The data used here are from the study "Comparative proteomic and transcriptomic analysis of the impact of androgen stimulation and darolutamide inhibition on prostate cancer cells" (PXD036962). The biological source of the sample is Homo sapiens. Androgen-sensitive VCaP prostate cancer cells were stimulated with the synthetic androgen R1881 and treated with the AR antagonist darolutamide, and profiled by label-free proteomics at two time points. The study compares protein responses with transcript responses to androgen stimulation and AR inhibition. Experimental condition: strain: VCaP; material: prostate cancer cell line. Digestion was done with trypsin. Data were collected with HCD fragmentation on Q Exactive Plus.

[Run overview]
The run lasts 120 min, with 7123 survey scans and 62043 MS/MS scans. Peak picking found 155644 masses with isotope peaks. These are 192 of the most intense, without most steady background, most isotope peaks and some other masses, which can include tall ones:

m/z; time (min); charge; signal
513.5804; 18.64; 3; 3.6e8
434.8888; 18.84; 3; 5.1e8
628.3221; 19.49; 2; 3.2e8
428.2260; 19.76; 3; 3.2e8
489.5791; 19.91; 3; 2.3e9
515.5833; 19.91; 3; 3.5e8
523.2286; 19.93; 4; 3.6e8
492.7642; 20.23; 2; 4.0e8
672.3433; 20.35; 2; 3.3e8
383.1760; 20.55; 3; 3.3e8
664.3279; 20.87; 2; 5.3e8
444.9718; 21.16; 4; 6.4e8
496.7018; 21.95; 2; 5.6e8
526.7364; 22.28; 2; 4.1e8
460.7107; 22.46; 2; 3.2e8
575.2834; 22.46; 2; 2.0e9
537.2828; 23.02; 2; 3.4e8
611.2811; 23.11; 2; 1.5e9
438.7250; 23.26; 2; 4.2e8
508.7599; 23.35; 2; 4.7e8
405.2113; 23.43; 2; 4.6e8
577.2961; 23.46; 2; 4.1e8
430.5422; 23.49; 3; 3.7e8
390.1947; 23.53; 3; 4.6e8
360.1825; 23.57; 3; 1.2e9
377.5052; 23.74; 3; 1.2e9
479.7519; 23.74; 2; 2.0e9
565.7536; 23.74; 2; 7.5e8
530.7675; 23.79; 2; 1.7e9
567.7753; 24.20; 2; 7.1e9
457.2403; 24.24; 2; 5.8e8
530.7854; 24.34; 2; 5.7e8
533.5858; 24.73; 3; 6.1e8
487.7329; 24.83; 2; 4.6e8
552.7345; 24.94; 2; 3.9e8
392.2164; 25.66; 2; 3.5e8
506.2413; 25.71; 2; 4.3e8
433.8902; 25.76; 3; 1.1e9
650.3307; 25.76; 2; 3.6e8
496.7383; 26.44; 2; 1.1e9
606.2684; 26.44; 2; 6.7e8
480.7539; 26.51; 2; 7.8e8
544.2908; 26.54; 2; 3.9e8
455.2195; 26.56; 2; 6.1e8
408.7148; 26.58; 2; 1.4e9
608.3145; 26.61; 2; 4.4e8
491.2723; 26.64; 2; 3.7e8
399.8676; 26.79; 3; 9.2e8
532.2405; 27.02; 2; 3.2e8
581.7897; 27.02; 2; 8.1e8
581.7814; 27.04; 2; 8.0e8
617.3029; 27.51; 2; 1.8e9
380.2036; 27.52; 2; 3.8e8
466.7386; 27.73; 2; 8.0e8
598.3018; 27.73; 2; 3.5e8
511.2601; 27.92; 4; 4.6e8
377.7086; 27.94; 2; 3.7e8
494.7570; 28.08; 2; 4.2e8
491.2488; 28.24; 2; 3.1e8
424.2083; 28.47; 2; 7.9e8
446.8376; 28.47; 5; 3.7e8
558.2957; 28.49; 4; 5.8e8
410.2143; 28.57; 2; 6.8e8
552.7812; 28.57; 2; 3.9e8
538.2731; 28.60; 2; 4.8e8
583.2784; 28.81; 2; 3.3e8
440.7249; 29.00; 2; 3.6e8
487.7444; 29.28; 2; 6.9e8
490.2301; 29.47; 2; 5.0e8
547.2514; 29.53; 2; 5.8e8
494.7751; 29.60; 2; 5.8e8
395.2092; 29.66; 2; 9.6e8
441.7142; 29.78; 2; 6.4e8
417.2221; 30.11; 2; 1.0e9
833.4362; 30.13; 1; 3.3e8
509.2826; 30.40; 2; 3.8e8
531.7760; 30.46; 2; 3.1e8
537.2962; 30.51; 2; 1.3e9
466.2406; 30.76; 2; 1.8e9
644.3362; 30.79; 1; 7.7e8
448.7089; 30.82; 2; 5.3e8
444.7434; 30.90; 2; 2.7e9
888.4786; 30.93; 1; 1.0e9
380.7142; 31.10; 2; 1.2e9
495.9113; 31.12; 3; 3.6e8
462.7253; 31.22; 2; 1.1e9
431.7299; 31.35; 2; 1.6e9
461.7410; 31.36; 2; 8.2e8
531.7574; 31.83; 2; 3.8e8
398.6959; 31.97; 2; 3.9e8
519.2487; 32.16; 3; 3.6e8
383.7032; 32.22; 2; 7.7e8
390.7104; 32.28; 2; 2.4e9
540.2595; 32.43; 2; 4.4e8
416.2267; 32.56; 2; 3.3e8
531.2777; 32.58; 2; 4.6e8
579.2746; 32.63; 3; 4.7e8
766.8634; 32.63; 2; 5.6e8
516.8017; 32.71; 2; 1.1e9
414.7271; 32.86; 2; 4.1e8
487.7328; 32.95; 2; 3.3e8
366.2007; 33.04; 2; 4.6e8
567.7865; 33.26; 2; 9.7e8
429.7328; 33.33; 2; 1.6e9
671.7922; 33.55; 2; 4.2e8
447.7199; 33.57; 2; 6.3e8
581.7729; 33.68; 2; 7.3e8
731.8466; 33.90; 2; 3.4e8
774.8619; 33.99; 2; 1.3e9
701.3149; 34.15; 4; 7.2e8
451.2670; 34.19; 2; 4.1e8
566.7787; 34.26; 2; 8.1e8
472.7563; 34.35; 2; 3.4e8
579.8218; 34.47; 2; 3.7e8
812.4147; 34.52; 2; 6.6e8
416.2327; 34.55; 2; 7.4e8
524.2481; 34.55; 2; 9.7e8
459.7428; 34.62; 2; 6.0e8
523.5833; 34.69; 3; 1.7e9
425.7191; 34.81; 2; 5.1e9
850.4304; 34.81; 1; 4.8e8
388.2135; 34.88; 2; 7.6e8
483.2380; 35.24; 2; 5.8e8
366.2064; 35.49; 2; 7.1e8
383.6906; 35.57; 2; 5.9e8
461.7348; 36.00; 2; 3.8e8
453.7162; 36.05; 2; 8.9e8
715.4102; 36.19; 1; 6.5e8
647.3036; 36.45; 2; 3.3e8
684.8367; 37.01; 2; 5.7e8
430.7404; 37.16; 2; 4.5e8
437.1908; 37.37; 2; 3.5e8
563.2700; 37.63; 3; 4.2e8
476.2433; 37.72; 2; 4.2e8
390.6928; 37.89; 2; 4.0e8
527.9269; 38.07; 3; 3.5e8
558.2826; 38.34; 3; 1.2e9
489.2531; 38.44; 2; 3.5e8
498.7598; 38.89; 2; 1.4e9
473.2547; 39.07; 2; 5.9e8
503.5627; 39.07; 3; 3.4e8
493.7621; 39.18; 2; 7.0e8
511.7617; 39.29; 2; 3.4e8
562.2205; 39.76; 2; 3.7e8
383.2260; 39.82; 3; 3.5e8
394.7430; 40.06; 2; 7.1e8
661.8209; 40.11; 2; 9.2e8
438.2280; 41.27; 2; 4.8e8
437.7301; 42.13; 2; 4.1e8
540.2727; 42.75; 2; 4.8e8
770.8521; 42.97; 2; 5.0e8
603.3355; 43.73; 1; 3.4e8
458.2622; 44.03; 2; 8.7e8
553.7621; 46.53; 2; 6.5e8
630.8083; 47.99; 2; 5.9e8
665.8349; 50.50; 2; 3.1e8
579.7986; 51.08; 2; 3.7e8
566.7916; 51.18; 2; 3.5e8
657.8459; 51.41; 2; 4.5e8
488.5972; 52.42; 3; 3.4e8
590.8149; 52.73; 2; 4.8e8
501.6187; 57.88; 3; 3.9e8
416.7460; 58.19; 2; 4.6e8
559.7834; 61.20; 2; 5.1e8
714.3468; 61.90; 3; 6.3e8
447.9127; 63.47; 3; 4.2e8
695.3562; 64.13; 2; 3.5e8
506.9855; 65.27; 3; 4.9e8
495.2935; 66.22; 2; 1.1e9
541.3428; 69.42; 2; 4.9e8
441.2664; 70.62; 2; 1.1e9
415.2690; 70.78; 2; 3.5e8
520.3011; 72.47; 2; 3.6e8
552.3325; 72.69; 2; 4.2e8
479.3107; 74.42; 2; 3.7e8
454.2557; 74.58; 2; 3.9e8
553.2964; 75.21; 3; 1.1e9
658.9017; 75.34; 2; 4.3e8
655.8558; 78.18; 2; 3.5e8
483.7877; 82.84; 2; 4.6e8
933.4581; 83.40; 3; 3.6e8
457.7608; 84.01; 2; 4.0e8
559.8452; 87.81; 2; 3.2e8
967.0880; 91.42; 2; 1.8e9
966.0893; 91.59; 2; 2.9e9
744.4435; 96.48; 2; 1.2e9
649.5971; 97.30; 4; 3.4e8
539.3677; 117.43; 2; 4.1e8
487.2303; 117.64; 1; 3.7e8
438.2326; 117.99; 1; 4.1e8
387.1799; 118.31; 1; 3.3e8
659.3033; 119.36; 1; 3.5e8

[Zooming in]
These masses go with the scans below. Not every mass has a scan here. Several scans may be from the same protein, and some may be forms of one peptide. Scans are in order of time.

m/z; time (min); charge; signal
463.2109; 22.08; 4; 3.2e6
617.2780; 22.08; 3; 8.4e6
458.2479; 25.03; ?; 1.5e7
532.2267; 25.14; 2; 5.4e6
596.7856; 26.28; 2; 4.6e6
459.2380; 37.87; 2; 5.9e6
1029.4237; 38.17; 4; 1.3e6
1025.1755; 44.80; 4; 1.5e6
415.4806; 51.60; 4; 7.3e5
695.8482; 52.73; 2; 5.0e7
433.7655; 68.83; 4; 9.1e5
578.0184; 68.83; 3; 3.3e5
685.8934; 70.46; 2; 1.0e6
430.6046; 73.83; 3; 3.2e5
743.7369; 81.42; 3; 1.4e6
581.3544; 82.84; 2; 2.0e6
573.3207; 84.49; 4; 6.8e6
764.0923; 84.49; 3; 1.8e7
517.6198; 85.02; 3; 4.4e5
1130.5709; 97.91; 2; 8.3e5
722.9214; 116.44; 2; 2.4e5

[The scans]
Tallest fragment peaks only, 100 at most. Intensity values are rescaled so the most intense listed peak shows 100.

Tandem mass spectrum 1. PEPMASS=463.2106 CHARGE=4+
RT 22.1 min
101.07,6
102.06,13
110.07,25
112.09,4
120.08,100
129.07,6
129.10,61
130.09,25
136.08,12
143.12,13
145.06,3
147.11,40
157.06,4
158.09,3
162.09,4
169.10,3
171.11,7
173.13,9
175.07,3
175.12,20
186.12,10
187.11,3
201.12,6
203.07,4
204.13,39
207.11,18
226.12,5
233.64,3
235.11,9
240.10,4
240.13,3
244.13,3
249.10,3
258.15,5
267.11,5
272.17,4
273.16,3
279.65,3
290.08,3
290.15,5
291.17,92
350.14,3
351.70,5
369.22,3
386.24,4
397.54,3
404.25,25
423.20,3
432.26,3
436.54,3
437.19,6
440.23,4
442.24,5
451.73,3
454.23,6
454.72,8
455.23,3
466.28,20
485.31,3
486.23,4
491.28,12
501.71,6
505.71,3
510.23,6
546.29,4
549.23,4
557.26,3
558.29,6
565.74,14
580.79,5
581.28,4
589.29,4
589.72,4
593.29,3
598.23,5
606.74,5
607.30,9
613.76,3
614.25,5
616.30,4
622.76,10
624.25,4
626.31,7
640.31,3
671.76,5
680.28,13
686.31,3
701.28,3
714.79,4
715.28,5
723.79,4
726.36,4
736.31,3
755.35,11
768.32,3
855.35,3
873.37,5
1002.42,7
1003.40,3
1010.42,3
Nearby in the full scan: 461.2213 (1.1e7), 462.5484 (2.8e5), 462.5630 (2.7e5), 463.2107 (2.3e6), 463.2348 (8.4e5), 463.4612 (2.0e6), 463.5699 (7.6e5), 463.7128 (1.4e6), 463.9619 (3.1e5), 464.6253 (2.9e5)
Best match: FSDKEEHEQNDSISGK
Confidence: 99%
Source protein: PHD finger protein 3 (PHF3, Q92576)
Annotation: imm Q 101.07; imm E 102.06; imm H 110.07; imm F 120.08; y1-H2O 129.10; y1-NH3 130.09; int SG 145.06; y1 147.11; int SI-CO 173.13; int SD-CO 175.07; y2-H2O 186.12; y2-NH3 187.11; int SI 201.12; int SD 203.07; y2 204.13; a2 207.11; b2 235.11; int KE-H2O 240.13; int DK 244.13; int EH-H2O 249.10; int KE 258.15; int EH 267.11; y3-H2O 273.16; y3 291.17; b3 350.14; y4-H2O 386.24; y4 404.25; b7++ 437.19; y5 491.28; b8++ 501.71; b9++ 565.74; b10-H2O++ 613.76; b10-NH3++ 614.25; b10++ 622.76; b11-NH3++ 671.76; b11++ 680.28; b12-H2O++ 714.79; b12-NH3++ 715.28; b12++ 723.79; b6 736.31; b7 873.37; b8 1002.42

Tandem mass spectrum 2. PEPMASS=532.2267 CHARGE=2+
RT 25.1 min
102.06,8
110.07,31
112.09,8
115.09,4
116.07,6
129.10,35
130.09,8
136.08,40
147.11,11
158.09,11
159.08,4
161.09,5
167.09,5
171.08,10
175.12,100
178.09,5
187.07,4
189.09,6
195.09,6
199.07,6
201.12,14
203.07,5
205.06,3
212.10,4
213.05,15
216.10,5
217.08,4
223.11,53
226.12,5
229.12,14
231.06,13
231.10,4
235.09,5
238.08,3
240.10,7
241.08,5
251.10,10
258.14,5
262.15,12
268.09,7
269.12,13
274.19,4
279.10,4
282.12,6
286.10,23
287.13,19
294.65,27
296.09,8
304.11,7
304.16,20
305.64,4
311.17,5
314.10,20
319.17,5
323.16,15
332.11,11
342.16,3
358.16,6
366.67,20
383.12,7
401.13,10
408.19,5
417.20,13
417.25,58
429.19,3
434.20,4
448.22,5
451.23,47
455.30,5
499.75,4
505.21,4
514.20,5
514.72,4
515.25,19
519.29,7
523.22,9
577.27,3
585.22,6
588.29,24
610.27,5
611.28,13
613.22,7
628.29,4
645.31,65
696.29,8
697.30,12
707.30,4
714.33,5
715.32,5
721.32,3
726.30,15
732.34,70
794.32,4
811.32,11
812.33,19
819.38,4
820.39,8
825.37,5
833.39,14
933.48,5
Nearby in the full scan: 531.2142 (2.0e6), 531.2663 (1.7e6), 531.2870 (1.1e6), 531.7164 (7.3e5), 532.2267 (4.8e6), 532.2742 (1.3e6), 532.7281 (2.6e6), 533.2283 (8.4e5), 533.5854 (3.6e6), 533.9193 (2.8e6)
Best match: [+27.9949]-SDTSGHFER
Confidence: 90%
Source protein: Annexin A7 (ANXA7, P20073)
Annotation: imm E 102.06; imm H 110.07; imm R-NH3 112.09; y1-NH3 158.09; int TS-CO 161.09; int TS-H2O 171.08; y1 175.12; int TS 189.09; int DT-H2O 199.07; a2 203.07; b2-H2O 213.05; int DT 217.08; b2 231.06; int SGH 282.12; y2-NH3 287.13; y4++ 294.65; a3 304.11; y2 304.16; b3-H2O 314.10; y5++ 323.16; b3 332.11; int GHF 342.16; y6-NH3++ 358.16; y6++ 366.67; b4-H2O 401.13; y7-H2O++ 408.19; y7++ 417.20; int SGHF 429.19; y3-NH3 434.20; y3 451.23; precursor-H2O++ 523.22; a6 585.22; y4 588.29; b6 613.22; y5-NH3 628.29; y5 645.31; y6-H2O 714.33; y6-NH3 715.32; y6 732.34; y7 833.39

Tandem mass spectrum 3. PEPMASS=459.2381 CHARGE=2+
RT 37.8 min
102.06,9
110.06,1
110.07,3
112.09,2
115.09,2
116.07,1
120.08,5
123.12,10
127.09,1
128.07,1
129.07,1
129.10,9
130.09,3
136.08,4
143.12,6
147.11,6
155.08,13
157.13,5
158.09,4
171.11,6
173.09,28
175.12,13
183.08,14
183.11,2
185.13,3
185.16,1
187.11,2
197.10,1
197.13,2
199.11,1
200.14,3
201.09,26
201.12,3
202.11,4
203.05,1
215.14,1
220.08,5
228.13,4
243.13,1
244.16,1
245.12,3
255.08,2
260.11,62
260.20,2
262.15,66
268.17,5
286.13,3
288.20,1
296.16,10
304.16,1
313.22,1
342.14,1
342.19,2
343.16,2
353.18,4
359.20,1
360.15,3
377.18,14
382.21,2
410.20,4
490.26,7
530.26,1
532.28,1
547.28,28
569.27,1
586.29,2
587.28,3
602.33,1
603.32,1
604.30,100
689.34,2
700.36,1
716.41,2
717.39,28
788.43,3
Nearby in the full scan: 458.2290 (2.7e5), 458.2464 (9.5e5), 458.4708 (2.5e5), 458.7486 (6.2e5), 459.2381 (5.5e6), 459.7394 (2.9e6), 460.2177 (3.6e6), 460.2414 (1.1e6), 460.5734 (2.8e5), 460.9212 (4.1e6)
Best match: EALGGLDSR
Confidence: 99%
Source protein: Lysine-specific demethylase 6A (KDM6A, O15550)
Annotation: a1 102.06; imm R-NH3 112.09; int LG-CO 143.12; int AL-CO 157.13; y1-NH3 158.09; int LG 171.11; a2 173.09; y1 175.12; b2-H2O 183.08; int AL 185.13; b2 201.09; int LGG 228.13; y2-NH3 245.12; y2 262.15; b3-H2O 296.16; int GGLD 343.16; b4-H2O 353.18; y7++ 359.20; y3-NH3 360.15; y3 377.18; b5-H2O 410.20; y4 490.26; y5-NH3 530.26; y5 547.28; y6-H2O 586.29; y6-NH3 587.28; y6 604.30; y7-NH3 700.36; y7 717.39; y8 788.43

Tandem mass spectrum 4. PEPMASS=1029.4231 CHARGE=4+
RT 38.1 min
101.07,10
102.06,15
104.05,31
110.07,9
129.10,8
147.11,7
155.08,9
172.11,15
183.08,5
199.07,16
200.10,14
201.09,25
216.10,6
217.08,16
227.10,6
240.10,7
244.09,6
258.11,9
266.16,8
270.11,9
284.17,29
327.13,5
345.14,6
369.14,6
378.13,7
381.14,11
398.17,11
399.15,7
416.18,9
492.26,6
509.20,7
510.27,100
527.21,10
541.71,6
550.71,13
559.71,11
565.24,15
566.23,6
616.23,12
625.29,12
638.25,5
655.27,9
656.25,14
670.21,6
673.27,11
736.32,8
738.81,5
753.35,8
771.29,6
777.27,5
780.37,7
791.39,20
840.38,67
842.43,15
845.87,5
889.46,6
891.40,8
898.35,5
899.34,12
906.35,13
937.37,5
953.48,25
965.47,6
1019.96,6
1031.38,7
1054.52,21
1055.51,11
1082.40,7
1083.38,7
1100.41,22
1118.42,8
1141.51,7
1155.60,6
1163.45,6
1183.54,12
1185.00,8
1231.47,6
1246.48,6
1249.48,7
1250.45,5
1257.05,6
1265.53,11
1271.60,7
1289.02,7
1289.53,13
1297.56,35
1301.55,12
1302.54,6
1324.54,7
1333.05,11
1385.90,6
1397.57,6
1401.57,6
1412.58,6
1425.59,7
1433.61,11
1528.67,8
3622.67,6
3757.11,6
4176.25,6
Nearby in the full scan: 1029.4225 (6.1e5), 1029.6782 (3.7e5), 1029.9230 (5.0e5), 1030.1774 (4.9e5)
Best match: QASEQENEDSMAEAPESNHPEDQETM[+15.9949]ETISQDPEHK as its M+1 isotope
Confidence: 90%
Competing matches: QASEQENEDSMAEAPESN[+0.9840]HPEDQETM[+15.9949]ETISQDPEHK (confidence 5%)
Either deamidation, or the instrument picked a heavier isotope.
Source protein: tRNA (adenine(58)-N(1))-methyltransferase non-catalytic subunit TRM6 (TRMT6, Q9UJA5)
Annotation for the first candidate: a1 101.07; imm E 102.06; imm M 104.05; imm H 110.07; y1-H2O 129.10; y1 147.11; a2 172.11; b2-NH3 183.08; int SE-H2O 199.07; b2 200.10; int AE 201.09; int SQ 216.10; int SE 217.08; int PE 227.10; int EQ-H2O 240.10; int EN 244.09; int EQ 258.11; y2-H2O 266.16; b3-NH3 270.11; y2 284.17; int SEQ-H2O 327.13; int SEQ 345.14; int ETM[+15.9949] 378.13; b4-H2O 398.17; b4-NH3 399.15; b4 416.18; y4-H2O 492.26; y4 510.27; b5-NH3 527.21; int PESNH 565.24; y5 625.29; b6-H2O 655.27; b6-NH3 656.25; b6 673.27; y6-NH3 736.32; y6 753.35; y7 840.38; b8-H2O 898.35; b8-NH3 899.34; y8 953.48; b9 1031.38; y9 1054.52; b10-H2O 1100.41; b10 1118.42; y10 1183.54; b11-H2O 1231.47; b11 1249.48; y22-NH3++ 1289.02; y22++ 1297.56; y23-NH3++ 1324.54; y23++ 1333.05; y24++ 1397.57

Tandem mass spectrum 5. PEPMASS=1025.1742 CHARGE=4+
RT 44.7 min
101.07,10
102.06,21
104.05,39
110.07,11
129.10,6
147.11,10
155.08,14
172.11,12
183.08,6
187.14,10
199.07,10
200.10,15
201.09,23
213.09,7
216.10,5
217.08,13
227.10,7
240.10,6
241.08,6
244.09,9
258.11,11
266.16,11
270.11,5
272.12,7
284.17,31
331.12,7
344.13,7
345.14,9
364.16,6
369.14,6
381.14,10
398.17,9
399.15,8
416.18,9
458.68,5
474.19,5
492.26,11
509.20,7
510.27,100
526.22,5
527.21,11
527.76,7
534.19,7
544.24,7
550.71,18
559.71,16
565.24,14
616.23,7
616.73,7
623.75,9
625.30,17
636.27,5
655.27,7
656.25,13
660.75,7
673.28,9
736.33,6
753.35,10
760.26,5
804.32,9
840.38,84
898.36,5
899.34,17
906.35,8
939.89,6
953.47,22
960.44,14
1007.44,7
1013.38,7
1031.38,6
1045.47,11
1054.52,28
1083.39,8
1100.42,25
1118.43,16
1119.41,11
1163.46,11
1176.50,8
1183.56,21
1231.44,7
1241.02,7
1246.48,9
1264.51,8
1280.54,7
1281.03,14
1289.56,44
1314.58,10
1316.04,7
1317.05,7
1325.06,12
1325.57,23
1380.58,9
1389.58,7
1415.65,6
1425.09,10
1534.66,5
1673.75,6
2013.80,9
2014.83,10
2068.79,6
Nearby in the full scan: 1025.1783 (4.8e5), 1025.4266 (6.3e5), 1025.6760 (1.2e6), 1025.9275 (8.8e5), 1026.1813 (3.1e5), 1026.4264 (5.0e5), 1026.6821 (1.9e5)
Best match: QASEQENEDSMAEAPESNHPEDQETMETISQDPEHK
Confidence: 99%
Source protein: tRNA (adenine(58)-N(1))-methyltransferase non-catalytic subunit TRM6 (TRMT6, Q9UJA5)
Annotation: a1 101.07; imm E 102.06; imm M 104.05; imm H 110.07; y1-H2O 129.10; y1 147.11; a2 172.11; b2-NH3 183.08; int SE-H2O 199.07; b2 200.10; int AE 201.09; int DP 213.09; int SQ 216.10; int SE 217.08; int PE 227.10; int EQ-H2O 240.10; int EN 244.09; int EQ 258.11; y2-H2O 266.16; b3-NH3 270.11; int AEA 272.12; y2 284.17; int ESN 331.12; int SEQ 345.14; int HPE 364.16; b4-H2O 398.17; b4-NH3 399.15; b4 416.18; y4-H2O 492.26; y4 510.27; b5-H2O 526.22; b5-NH3 527.21; y9++ 527.76; b5 544.24; int PESNH 565.24; y5 625.30; b6-H2O 655.27; b6-NH3 656.25; b6 673.28; y6-NH3 736.33; y6 753.35; y7 840.38; b8-H2O 898.36; b8-NH3 899.34; y8 953.47; y17++ 1007.44; b9-H2O 1013.38; b9 1031.38; y9 1054.52; b10-H2O 1100.42; b10 1118.43; y20++ 1176.50; y10 1183.56; b11-H2O 1231.44; y21++ 1241.02; y22-H2O++ 1280.54; y22-NH3++ 1281.03; y22++ 1289.56; y11 1314.58; y23-H2O++ 1316.04; y23++ 1325.06; y23++ M+1 1325.57; y24-H2O++ 1380.58; y24++ 1389.58; y12 1415.65; y25++ 1425.09

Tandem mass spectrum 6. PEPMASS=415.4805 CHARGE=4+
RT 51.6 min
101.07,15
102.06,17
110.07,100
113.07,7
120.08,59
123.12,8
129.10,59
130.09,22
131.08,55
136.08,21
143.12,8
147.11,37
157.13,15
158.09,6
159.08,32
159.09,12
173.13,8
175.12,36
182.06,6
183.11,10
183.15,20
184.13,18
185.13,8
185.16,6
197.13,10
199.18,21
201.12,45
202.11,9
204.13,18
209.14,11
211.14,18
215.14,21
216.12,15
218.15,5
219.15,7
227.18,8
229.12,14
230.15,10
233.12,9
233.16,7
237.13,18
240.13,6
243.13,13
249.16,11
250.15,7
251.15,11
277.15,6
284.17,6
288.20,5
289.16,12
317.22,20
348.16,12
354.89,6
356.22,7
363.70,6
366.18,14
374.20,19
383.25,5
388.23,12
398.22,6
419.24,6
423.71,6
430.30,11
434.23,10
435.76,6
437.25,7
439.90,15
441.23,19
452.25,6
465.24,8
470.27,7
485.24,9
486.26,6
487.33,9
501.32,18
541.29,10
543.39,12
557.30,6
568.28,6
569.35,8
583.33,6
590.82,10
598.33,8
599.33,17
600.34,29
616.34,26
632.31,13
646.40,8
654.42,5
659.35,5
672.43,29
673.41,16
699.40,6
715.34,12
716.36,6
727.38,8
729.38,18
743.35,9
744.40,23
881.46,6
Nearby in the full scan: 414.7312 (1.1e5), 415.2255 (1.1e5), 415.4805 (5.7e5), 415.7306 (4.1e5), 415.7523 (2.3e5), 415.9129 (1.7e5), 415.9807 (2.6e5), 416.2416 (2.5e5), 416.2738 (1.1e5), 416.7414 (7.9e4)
Best match: LEVHVSLHQDLVNR
Confidence: 99%
Source protein: Protein RRP5 homolog (PDCD11, Q14690)
Annotation: imm Q 101.07; imm E 102.06; imm H 110.07; y1-NH3 158.09; y1 175.12; a2 215.14; b4++ 240.13; b2 243.13; y2 289.16; int EVH-H2O 348.16; y6-H2O++ 363.70; int EVH 366.18; y3 388.23; int HVSL 437.25; y11+++ 439.90; y7++ 441.23; int EVHV 465.24; y4 501.32; y9++ 541.29; y10++ 590.82; y5-H2O 598.33; y5 616.34; y11++ 659.35; y6-NH3 727.38; y6 744.40; y7 881.46

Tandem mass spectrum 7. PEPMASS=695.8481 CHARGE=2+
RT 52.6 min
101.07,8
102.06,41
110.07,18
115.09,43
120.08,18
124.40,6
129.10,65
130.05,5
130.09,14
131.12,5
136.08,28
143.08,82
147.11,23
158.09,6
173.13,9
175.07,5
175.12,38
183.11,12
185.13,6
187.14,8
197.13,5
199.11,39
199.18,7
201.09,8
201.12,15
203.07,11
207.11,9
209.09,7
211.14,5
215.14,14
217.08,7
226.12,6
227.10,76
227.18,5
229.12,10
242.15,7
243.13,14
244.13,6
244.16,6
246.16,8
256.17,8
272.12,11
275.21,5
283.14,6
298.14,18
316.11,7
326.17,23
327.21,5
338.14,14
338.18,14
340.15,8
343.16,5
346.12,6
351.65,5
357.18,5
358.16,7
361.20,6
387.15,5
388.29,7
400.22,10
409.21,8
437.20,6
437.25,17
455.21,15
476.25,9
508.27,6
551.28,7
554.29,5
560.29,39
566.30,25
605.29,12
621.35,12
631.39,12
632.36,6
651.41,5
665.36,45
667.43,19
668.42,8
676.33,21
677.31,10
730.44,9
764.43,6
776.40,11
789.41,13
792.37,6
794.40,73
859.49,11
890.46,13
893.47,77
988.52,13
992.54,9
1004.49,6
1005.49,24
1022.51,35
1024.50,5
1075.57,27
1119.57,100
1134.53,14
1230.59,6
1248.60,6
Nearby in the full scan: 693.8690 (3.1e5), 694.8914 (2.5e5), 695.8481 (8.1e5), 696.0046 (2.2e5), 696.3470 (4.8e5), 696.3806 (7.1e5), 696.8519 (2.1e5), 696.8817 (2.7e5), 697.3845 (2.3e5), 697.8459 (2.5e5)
Best match: AAEPEVEVEVYR
Confidence: 99%
Source protein: Uncharacterized protein KIAA0930 (KIAA0930, Q6ICG6)
Annotation: imm E 102.06; a2 115.09; imm Y 136.08; b2 143.08; y1-NH3 158.09; y1 175.12; int EP-CO 199.11; int AE 201.09; int EV-CO 201.12; int EP-H2O 209.09; int EP 227.10; int EV 229.12; a3 244.13; b3 272.12; int AEP 298.14; int PEV 326.17; y2 338.18; int EVE-H2O 340.15; int EVE 358.16; y3 437.25; int EPEV 455.21; y9-H2O++ 551.28; int PEVEV 554.29; y9++ 560.29; y4 566.30; y5 665.36; y6-H2O 776.40; y6 794.40; y7 893.47; y8-NH3 1005.49; y8 1022.51; y9 1119.57; y10-H2O 1230.59
Likely also present: AALEDTLAETEAR/2 at m/z 695.35, with y2 246.16; b3 256.17; y4 476.25; y5 605.29; y6 676.33; y7 789.41; y8 890.46; y10 1134.53

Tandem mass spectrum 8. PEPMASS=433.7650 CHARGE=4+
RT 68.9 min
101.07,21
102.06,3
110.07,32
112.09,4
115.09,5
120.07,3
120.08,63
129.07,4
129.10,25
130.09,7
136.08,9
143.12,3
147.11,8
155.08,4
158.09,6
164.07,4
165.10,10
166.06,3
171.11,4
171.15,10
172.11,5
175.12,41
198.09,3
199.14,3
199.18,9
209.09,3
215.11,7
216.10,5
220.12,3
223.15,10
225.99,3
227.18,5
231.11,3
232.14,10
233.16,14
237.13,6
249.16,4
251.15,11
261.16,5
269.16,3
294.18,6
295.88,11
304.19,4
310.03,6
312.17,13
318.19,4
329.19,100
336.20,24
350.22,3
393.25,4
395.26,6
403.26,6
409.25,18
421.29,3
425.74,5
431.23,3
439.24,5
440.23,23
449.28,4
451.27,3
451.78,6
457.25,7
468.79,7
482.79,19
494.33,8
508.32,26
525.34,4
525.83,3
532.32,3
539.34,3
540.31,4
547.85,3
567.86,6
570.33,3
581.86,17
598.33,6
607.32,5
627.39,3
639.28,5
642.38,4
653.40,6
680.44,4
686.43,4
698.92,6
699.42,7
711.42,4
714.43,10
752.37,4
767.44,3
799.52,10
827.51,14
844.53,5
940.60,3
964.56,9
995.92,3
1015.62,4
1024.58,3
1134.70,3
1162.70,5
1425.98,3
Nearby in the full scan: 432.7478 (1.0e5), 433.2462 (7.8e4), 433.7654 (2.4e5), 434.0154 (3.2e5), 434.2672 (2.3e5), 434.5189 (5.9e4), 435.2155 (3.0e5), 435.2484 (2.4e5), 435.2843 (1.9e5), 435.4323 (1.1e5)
Best match: VVHLSLRPIFLQPGR
Confidence: 99%
Source protein: Protein RRP5 homolog (PDCD11, Q14690)
Annotation: imm Q 101.07; imm H 110.07; imm R-NH3 112.09; imm F 120.08; int PG 155.08; y1-NH3 158.09; y3++ 165.10; a2 171.15; y1 175.12; b2 199.14; y2-NH3 215.11; int HL-CO 223.15; y2 232.14; int IF-CO 233.16; int VH 237.13; int HL 251.15; int IF 261.16; y3-NH3 312.17; b3-H2O 318.19; y3 329.19; b3 336.20; int VHL 350.22; b7++ 403.26; a4 421.29; y4-H2O 439.24; y4-NH3 440.23; b4 449.28; b8++ 451.78; y4 457.25; b9++ 508.32; b10++ 581.86; y11++ 642.38; y12++ 698.92; y12++ M+1 699.42; b10 1162.70

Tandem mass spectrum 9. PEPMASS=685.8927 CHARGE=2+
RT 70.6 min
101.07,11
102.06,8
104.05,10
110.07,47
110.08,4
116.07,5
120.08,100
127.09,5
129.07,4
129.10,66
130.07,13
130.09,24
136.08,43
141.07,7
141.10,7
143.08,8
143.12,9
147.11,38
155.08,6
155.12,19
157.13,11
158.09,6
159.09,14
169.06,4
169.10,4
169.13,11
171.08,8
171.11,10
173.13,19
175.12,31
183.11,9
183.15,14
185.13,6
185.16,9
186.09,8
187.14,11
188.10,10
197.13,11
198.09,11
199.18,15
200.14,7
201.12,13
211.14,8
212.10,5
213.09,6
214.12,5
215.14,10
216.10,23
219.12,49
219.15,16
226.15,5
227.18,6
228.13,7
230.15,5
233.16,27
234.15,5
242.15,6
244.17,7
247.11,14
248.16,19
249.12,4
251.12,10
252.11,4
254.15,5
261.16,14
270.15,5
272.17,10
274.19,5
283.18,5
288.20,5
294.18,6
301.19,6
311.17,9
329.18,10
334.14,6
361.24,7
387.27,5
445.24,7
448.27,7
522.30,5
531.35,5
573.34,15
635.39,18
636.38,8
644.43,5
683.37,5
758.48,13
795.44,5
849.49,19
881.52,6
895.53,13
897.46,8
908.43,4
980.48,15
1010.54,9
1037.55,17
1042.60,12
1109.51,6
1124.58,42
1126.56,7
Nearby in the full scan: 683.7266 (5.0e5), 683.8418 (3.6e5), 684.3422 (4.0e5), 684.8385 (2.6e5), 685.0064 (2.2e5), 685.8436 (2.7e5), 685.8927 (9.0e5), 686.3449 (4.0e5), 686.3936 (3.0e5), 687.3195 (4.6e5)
Best match: NTLFHNLGLLTK
Confidence: 99%
Source protein: Cell surface hyaluronidase CEMIP2 (CEMIP2, Q9UHN6)
Annotation: imm H 110.07; imm F 120.08; y1-H2O 129.10; y1-NH3 130.09; y1 147.11; a2 188.10; b2-H2O 198.09; b2 216.10; y2-H2O 230.15; y2 248.16; a3 301.19; b3-H2O 311.17; b3 329.18; y3 361.24; y8++ 448.27; y5 531.35; y6 644.43; y7 758.48; y8 895.53; b8 897.46; b9 1010.54; y9 1042.60

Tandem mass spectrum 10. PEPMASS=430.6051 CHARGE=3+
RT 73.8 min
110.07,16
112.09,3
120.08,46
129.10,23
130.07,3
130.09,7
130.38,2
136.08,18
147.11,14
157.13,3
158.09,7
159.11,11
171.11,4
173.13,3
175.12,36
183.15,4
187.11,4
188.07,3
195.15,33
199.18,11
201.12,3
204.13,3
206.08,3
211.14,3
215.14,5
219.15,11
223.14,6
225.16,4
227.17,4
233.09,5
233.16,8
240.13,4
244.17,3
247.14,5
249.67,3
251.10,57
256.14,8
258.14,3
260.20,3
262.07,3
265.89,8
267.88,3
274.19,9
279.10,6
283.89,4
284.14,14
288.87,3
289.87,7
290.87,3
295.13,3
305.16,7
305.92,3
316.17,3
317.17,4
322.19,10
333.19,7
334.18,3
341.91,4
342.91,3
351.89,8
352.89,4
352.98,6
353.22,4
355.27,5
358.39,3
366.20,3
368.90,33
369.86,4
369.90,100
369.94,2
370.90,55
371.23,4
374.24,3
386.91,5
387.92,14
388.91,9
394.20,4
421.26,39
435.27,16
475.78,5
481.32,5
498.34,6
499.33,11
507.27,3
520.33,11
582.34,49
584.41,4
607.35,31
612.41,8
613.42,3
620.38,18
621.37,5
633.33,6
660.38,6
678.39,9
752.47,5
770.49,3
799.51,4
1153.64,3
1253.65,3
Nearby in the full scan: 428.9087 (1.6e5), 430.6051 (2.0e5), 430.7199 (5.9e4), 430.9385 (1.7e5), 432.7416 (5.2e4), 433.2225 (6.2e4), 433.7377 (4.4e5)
Best match: KLLGSLASVFVR
Confidence: 99%
Source protein: Histone deacetylase 4 (HDAC4, P56524)
Annotation: imm R-NH3 112.09; imm F 120.08; y1-NH3 158.09; y1 175.12; b2-NH3 225.16; int LGS-H2O 240.13; int LGS 258.14; y2 274.19; int SVF-H2O 316.17; int SVF 334.18; b3 355.27; int LLGS 371.23; y3 421.26; b5-H2O 481.32; b5 499.33; y4 520.33; a6 584.41; y5 607.35; b6 612.41; y6-H2O 660.38; y6 678.39; b8-H2O 752.47

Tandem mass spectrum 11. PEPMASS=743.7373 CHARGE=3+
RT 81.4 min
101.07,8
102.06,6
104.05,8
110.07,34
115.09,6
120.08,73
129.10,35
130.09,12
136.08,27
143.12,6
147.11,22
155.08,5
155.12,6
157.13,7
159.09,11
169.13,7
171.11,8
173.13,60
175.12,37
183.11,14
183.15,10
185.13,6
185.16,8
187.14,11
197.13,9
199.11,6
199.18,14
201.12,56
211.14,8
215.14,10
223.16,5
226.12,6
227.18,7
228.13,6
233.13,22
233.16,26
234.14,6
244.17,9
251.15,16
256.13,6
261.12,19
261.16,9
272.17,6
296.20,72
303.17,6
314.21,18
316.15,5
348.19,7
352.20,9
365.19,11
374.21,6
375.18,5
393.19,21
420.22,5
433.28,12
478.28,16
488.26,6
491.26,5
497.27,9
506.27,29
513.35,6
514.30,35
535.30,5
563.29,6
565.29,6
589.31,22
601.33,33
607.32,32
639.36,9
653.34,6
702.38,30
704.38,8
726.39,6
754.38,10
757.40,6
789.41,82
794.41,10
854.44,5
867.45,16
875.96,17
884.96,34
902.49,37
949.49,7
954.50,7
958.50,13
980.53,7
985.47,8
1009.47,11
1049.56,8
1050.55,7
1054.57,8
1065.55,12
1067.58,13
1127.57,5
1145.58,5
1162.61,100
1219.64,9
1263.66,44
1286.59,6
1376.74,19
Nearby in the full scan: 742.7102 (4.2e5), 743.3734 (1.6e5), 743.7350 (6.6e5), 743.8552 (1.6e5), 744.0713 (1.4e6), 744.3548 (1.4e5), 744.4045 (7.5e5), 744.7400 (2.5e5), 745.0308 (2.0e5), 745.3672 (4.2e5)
Best match: LSLFPGTHLTPYLSTSPLER
Confidence: 99%
Source protein: Histone deacetylase 4 (HDAC4, P56524)
Annotation: imm E 102.06; imm H 110.07; imm F 120.08; imm Y 136.08; int PG 155.08; int TP-CO 171.11; a2 173.13; y1 175.12; b2-H2O 183.11; int PL-CO 183.15; int LT-CO 187.14; int LT-H2O 197.13; int TP 199.11; b2 201.12; int PL 211.14; int LT 215.14; int HL-CO 223.16; int PY-CO 233.13; int LF-CO 233.16; int HL 251.15; int PGT 256.13; int PY 261.12; int LF 261.16; b3-H2O 296.20; b3 314.21; int SLF 348.19; int THL 352.20; int PYL 374.21; int PGTH 393.19; y4-NH3 497.27; int PGTHL 506.27; y4 514.30; y5 601.33; int PGTHLT 607.32; y6 702.38; y13++ 757.40; y7 789.41; y16-H2O++ 875.96; y16++ 884.96; y8 902.49; y17-H2O++ 949.49; y17++ 958.50; y9 1065.55; b10 1067.58; y10-NH3 1145.58; y10 1162.61; y11 1263.66; y12 1376.74

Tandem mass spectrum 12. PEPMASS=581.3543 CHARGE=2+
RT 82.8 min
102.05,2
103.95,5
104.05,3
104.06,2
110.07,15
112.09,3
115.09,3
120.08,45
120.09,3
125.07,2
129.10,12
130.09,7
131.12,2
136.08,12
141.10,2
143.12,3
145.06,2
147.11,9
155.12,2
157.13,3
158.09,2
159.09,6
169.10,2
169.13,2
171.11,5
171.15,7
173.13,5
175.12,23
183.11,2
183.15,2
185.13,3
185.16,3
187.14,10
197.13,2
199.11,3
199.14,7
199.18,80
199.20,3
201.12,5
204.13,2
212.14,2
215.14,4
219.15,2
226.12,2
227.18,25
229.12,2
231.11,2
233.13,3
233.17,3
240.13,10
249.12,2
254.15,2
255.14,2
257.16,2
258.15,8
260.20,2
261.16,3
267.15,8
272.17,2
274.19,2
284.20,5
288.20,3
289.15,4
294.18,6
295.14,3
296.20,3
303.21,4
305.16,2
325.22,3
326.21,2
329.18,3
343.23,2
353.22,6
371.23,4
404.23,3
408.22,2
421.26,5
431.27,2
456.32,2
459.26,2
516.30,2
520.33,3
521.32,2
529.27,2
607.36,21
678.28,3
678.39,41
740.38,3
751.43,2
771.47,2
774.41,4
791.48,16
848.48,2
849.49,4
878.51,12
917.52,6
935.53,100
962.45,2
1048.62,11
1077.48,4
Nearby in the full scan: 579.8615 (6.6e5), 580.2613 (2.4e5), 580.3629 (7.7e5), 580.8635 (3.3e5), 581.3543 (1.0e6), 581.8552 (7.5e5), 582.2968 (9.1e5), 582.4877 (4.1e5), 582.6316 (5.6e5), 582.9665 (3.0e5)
Compared with scan 10, this peptide measures about 128.10 Da lighter. The peaks in common include scan 10's y1, y2, y3, y4, y5 and y6. Shifted by that mass: that scan's b3 to 227.18 (b2 here), b5 to 371.23 (b4 here).
Best match: LLGSLASVFVR
Confidence: 99%
Source protein: Histone deacetylase 4 (HDAC4, P56524)
Annotation: imm R-NH3 112.09; imm F 120.08; int LG-CO 143.12; int GS 145.06; int LA-CO 157.13; y1-NH3 158.09; int LG 171.11; int SL-CO 173.13; y1 175.12; int SL-H2O 183.11; int LA 185.13; a2 199.18; int SL 201.12; b2 227.18; int LGS-H2O 240.13; y2-NH3 257.16; int LGS 258.15; y2 274.19; b3 284.20; int GSLA 329.18; a4 343.23; b4-H2O 353.22; b4 371.23; y3-NH3 404.23; y3 421.26; y9-H2O++ 459.26; y10-NH3++ 516.30; y4 520.33; y5 607.36; y6 678.39; y7 791.48; y8 878.51; y9-H2O 917.52; y9 935.53; y10 1048.62

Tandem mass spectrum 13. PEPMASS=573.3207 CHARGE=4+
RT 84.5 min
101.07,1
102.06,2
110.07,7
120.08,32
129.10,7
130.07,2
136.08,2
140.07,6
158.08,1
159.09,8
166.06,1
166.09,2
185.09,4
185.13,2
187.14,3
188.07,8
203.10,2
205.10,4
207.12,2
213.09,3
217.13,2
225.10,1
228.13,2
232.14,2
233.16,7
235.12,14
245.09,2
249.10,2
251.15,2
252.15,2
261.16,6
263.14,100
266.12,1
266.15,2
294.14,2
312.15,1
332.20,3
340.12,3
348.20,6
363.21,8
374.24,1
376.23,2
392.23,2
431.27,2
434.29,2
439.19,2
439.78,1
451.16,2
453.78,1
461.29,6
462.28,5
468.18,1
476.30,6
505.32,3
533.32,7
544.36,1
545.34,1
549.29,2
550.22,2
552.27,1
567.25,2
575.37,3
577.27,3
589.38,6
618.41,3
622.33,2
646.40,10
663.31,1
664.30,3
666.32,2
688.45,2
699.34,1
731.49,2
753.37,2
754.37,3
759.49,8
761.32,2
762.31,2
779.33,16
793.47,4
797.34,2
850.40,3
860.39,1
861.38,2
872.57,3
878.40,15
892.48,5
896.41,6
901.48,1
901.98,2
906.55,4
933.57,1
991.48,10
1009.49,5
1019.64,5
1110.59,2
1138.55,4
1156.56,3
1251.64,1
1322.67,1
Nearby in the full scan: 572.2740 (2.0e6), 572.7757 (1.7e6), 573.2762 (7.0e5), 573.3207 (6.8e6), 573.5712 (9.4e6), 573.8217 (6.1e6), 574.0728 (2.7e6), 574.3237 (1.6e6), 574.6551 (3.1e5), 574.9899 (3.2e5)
Best match: ETVQHSDVLFLAVKPHIIPF
Confidence: 90%
Source protein: Pyrroline-5-carboxylate reductase 1, mitochondrial (PYCR1, P32322)
Annotation: imm Q 101.07; a1 102.06; imm H 110.07; imm F 120.08; y1 166.09; int LA 185.13; a2 203.10; int PH-CO 207.12; b2-H2O 213.09; int HS 225.10; int VQ 228.13; int LF-CO 233.16; int PH 235.12; int HI 251.15; int LF 261.16; y2 263.14; int QH 266.12; b3-H2O 312.15; int FLA 332.20; int HSD 340.12; int PHI 348.20; int KPH 363.21; int LFL 374.24; y3 376.23; int HSDV 439.19; int PHII 461.29; int VKPH 462.28; int QHSD 468.18; int KPHI 476.30; b5-H2O 577.27; b6-H2O 664.30; b7-H2O 779.33; b7 797.34; b8-H2O 878.40; b16-H2O++ 892.48; b8 896.41; b16++ 901.48; b16++ M+1 901.98; b9-H2O 991.48; b9 1009.49; b10-H2O 1138.55; b10 1156.56; b11-H2O 1251.64; b12-H2O 1322.67

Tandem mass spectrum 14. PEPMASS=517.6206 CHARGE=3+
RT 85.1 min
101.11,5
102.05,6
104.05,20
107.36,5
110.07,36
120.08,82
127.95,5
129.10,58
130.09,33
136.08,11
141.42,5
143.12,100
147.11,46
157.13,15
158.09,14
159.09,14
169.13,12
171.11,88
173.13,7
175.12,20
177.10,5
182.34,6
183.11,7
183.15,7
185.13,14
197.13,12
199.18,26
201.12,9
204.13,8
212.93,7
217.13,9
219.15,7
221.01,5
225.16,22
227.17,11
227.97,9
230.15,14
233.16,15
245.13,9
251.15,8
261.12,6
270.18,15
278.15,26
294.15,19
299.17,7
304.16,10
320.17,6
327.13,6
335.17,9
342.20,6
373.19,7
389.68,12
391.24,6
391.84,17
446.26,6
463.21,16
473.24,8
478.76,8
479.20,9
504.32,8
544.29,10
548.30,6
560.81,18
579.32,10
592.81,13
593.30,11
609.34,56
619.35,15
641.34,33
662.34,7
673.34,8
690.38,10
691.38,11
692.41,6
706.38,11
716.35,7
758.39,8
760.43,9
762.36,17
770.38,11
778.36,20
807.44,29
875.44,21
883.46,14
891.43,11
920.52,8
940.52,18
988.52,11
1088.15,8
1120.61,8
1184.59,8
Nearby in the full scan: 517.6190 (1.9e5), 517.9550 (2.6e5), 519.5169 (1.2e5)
Best match: GLVPPM[+15.9949]HLADILMK
Confidence: 99%
Source protein: Protein RRP5 homolog (PDCD11, Q14690)
Annotation: imm K 101.11; imm M 104.05; imm H 110.07; y1-H2O 129.10; y1-NH3 130.09; a2 143.12; y1 147.11; b2 171.11; y2-NH3 261.12; b3 270.18; y2 278.15; int DIL 342.20; y3 391.24; int DILM 473.24; int PPM[+15.9949]H 479.20; y4 504.32; y9++ 544.29; y10-CH4SO++ 560.81; y10++ 592.81; b6-H2O 593.30; y11-CH4SO++ 609.34; y5 619.35; y11++ 641.34; y6 690.38; y8 940.52

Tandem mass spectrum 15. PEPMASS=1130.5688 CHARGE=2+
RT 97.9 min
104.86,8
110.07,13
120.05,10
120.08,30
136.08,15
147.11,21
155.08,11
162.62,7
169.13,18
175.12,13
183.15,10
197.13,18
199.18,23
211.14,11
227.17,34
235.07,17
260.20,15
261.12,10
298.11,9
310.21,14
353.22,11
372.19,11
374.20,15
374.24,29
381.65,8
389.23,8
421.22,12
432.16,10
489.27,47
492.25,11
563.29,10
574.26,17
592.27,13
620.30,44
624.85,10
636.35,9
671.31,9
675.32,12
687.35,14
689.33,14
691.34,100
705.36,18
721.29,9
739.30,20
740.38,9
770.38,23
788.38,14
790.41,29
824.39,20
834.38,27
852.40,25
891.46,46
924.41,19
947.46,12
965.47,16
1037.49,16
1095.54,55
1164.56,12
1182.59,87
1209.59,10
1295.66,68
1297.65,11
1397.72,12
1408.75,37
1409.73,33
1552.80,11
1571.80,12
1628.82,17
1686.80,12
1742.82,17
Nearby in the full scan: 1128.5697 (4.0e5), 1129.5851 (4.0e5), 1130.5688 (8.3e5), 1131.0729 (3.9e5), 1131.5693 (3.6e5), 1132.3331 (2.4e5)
Best match: LLM[+15.9949]SGGGGYLLSGFTVAMDNLK
Confidence: 99%
Source protein: tRNA (adenine(58)-N(1))-methyltransferase non-catalytic subunit TRM6 (TRMT6, Q9UJA5)
Annotation: imm F 120.08; imm Y 136.08; y1 147.11; a2 199.18; b2 227.17; int M[+15.9949]S 235.07; y2 260.20; int LM[+15.9949] 261.12; b3-CH4SO 310.21; b3 374.20; y3 374.24; int AMDN 432.16; y4 489.27; y5 620.30; b8-H2O 671.31; b8 689.33; y6 691.34; y7 790.41; b9-H2O 834.38; b9 852.40; y8 891.46; b10-H2O 947.46; b10 965.47; y10 1095.54; y11-H2O 1164.56; y11 1182.59; y12 1295.66; y13 1408.75; y14 1571.80; y15 1628.82

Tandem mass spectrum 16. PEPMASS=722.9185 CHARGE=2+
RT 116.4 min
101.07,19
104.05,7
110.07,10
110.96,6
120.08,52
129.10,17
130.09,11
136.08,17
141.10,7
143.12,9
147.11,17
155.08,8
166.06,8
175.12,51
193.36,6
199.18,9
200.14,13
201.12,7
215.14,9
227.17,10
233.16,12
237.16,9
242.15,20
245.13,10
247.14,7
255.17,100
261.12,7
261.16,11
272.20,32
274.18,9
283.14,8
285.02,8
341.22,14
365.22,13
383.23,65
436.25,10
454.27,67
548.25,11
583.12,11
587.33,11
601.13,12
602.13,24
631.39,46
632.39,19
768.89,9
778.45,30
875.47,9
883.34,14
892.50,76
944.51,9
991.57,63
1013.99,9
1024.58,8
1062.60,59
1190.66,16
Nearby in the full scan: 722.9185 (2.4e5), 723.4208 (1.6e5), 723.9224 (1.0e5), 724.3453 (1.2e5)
Best match: [+27.9949]-ILQAVNFPFLVR
Confidence: 85%
Source protein: cAMP-dependent protein kinase catalytic subunit beta (PRKACB, P22694)
Annotation: imm Q 101.07; imm F 120.08; y1 175.12; a2 227.17; int FL-CO 233.16; b2-H2O 237.16; int LQ 242.15; b2 255.17; int FL 261.16; y2 274.18; b3-H2O 365.22; b3 383.23; b4-H2O 436.25; b4 454.27; y10-NH3++ 587.33; y5 631.39; y6 778.45; y7-NH3 875.47; y7 892.50; y8 991.57; y9 1062.60; y10 1190.66

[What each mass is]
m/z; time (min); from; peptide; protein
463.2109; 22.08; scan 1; FSDKEEHEQNDSISGK; PHF3
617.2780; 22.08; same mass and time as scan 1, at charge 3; FSDKEEHEQNDSISGK; PHF3
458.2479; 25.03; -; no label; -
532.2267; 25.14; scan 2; [+27.9949]-SDTSGHFER; ANXA7
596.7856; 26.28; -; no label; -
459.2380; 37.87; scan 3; EALGGLDSR; KDM6A
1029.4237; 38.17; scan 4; QASEQENEDSMAEAPESNHPEDQETM[+15.9949]ETISQDPEHK as its M+1 isotope; TRMT6
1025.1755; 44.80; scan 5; QASEQENEDSMAEAPESNHPEDQETMETISQDPEHK; TRMT6
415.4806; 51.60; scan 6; LEVHVSLHQDLVNR; PDCD11
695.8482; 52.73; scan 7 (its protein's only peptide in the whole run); AAEPEVEVEVYR; KIAA0930 (rests on one peptide)
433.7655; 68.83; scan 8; VVHLSLRPIFLQPGR; PDCD11
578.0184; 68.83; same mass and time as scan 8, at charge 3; VVHLSLRPIFLQPGR; PDCD11
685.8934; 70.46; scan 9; NTLFHNLGLLTK; CEMIP2
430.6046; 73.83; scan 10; KLLGSLASVFVR; HDAC4
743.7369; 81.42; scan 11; LSLFPGTHLTPYLSTSPLER; HDAC4
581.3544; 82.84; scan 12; LLGSLASVFVR; HDAC4
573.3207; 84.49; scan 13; ETVQHSDVLFLAVKPHIIPF; PYCR1
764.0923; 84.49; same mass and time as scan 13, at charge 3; ETVQHSDVLFLAVKPHIIPF; PYCR1
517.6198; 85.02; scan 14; GLVPPM[+15.9949]HLADILMK; PDCD11
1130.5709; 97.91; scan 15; LLM[+15.9949]SGGGGYLLSGFTVAMDNLK; TRMT6
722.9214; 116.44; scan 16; [+27.9949]-ILQAVNFPFLVR; PRKACB

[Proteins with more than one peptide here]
- Scans 4, 5 and 15: 2 peptides of tRNA (adenine(58)-N(1))-methyltransferase non-catalytic subunit TRM6 (TRMT6, Q9UJA5). These scans cover residues 296-331 and 444-465 of its 497 residues.
- Scans 6, 8 and 14: 3 peptides of Protein RRP5 homolog (PDCD11, Q14690). These scans cover residues 340-354, 478-491 and 904-917 of its 1871 residues.
- Scans 10, 11 and 12: 3 peptides of Histone deacetylase 4 (HDAC4, P56524). These scans cover residues 385-404 and 737-748 of its 1084 residues.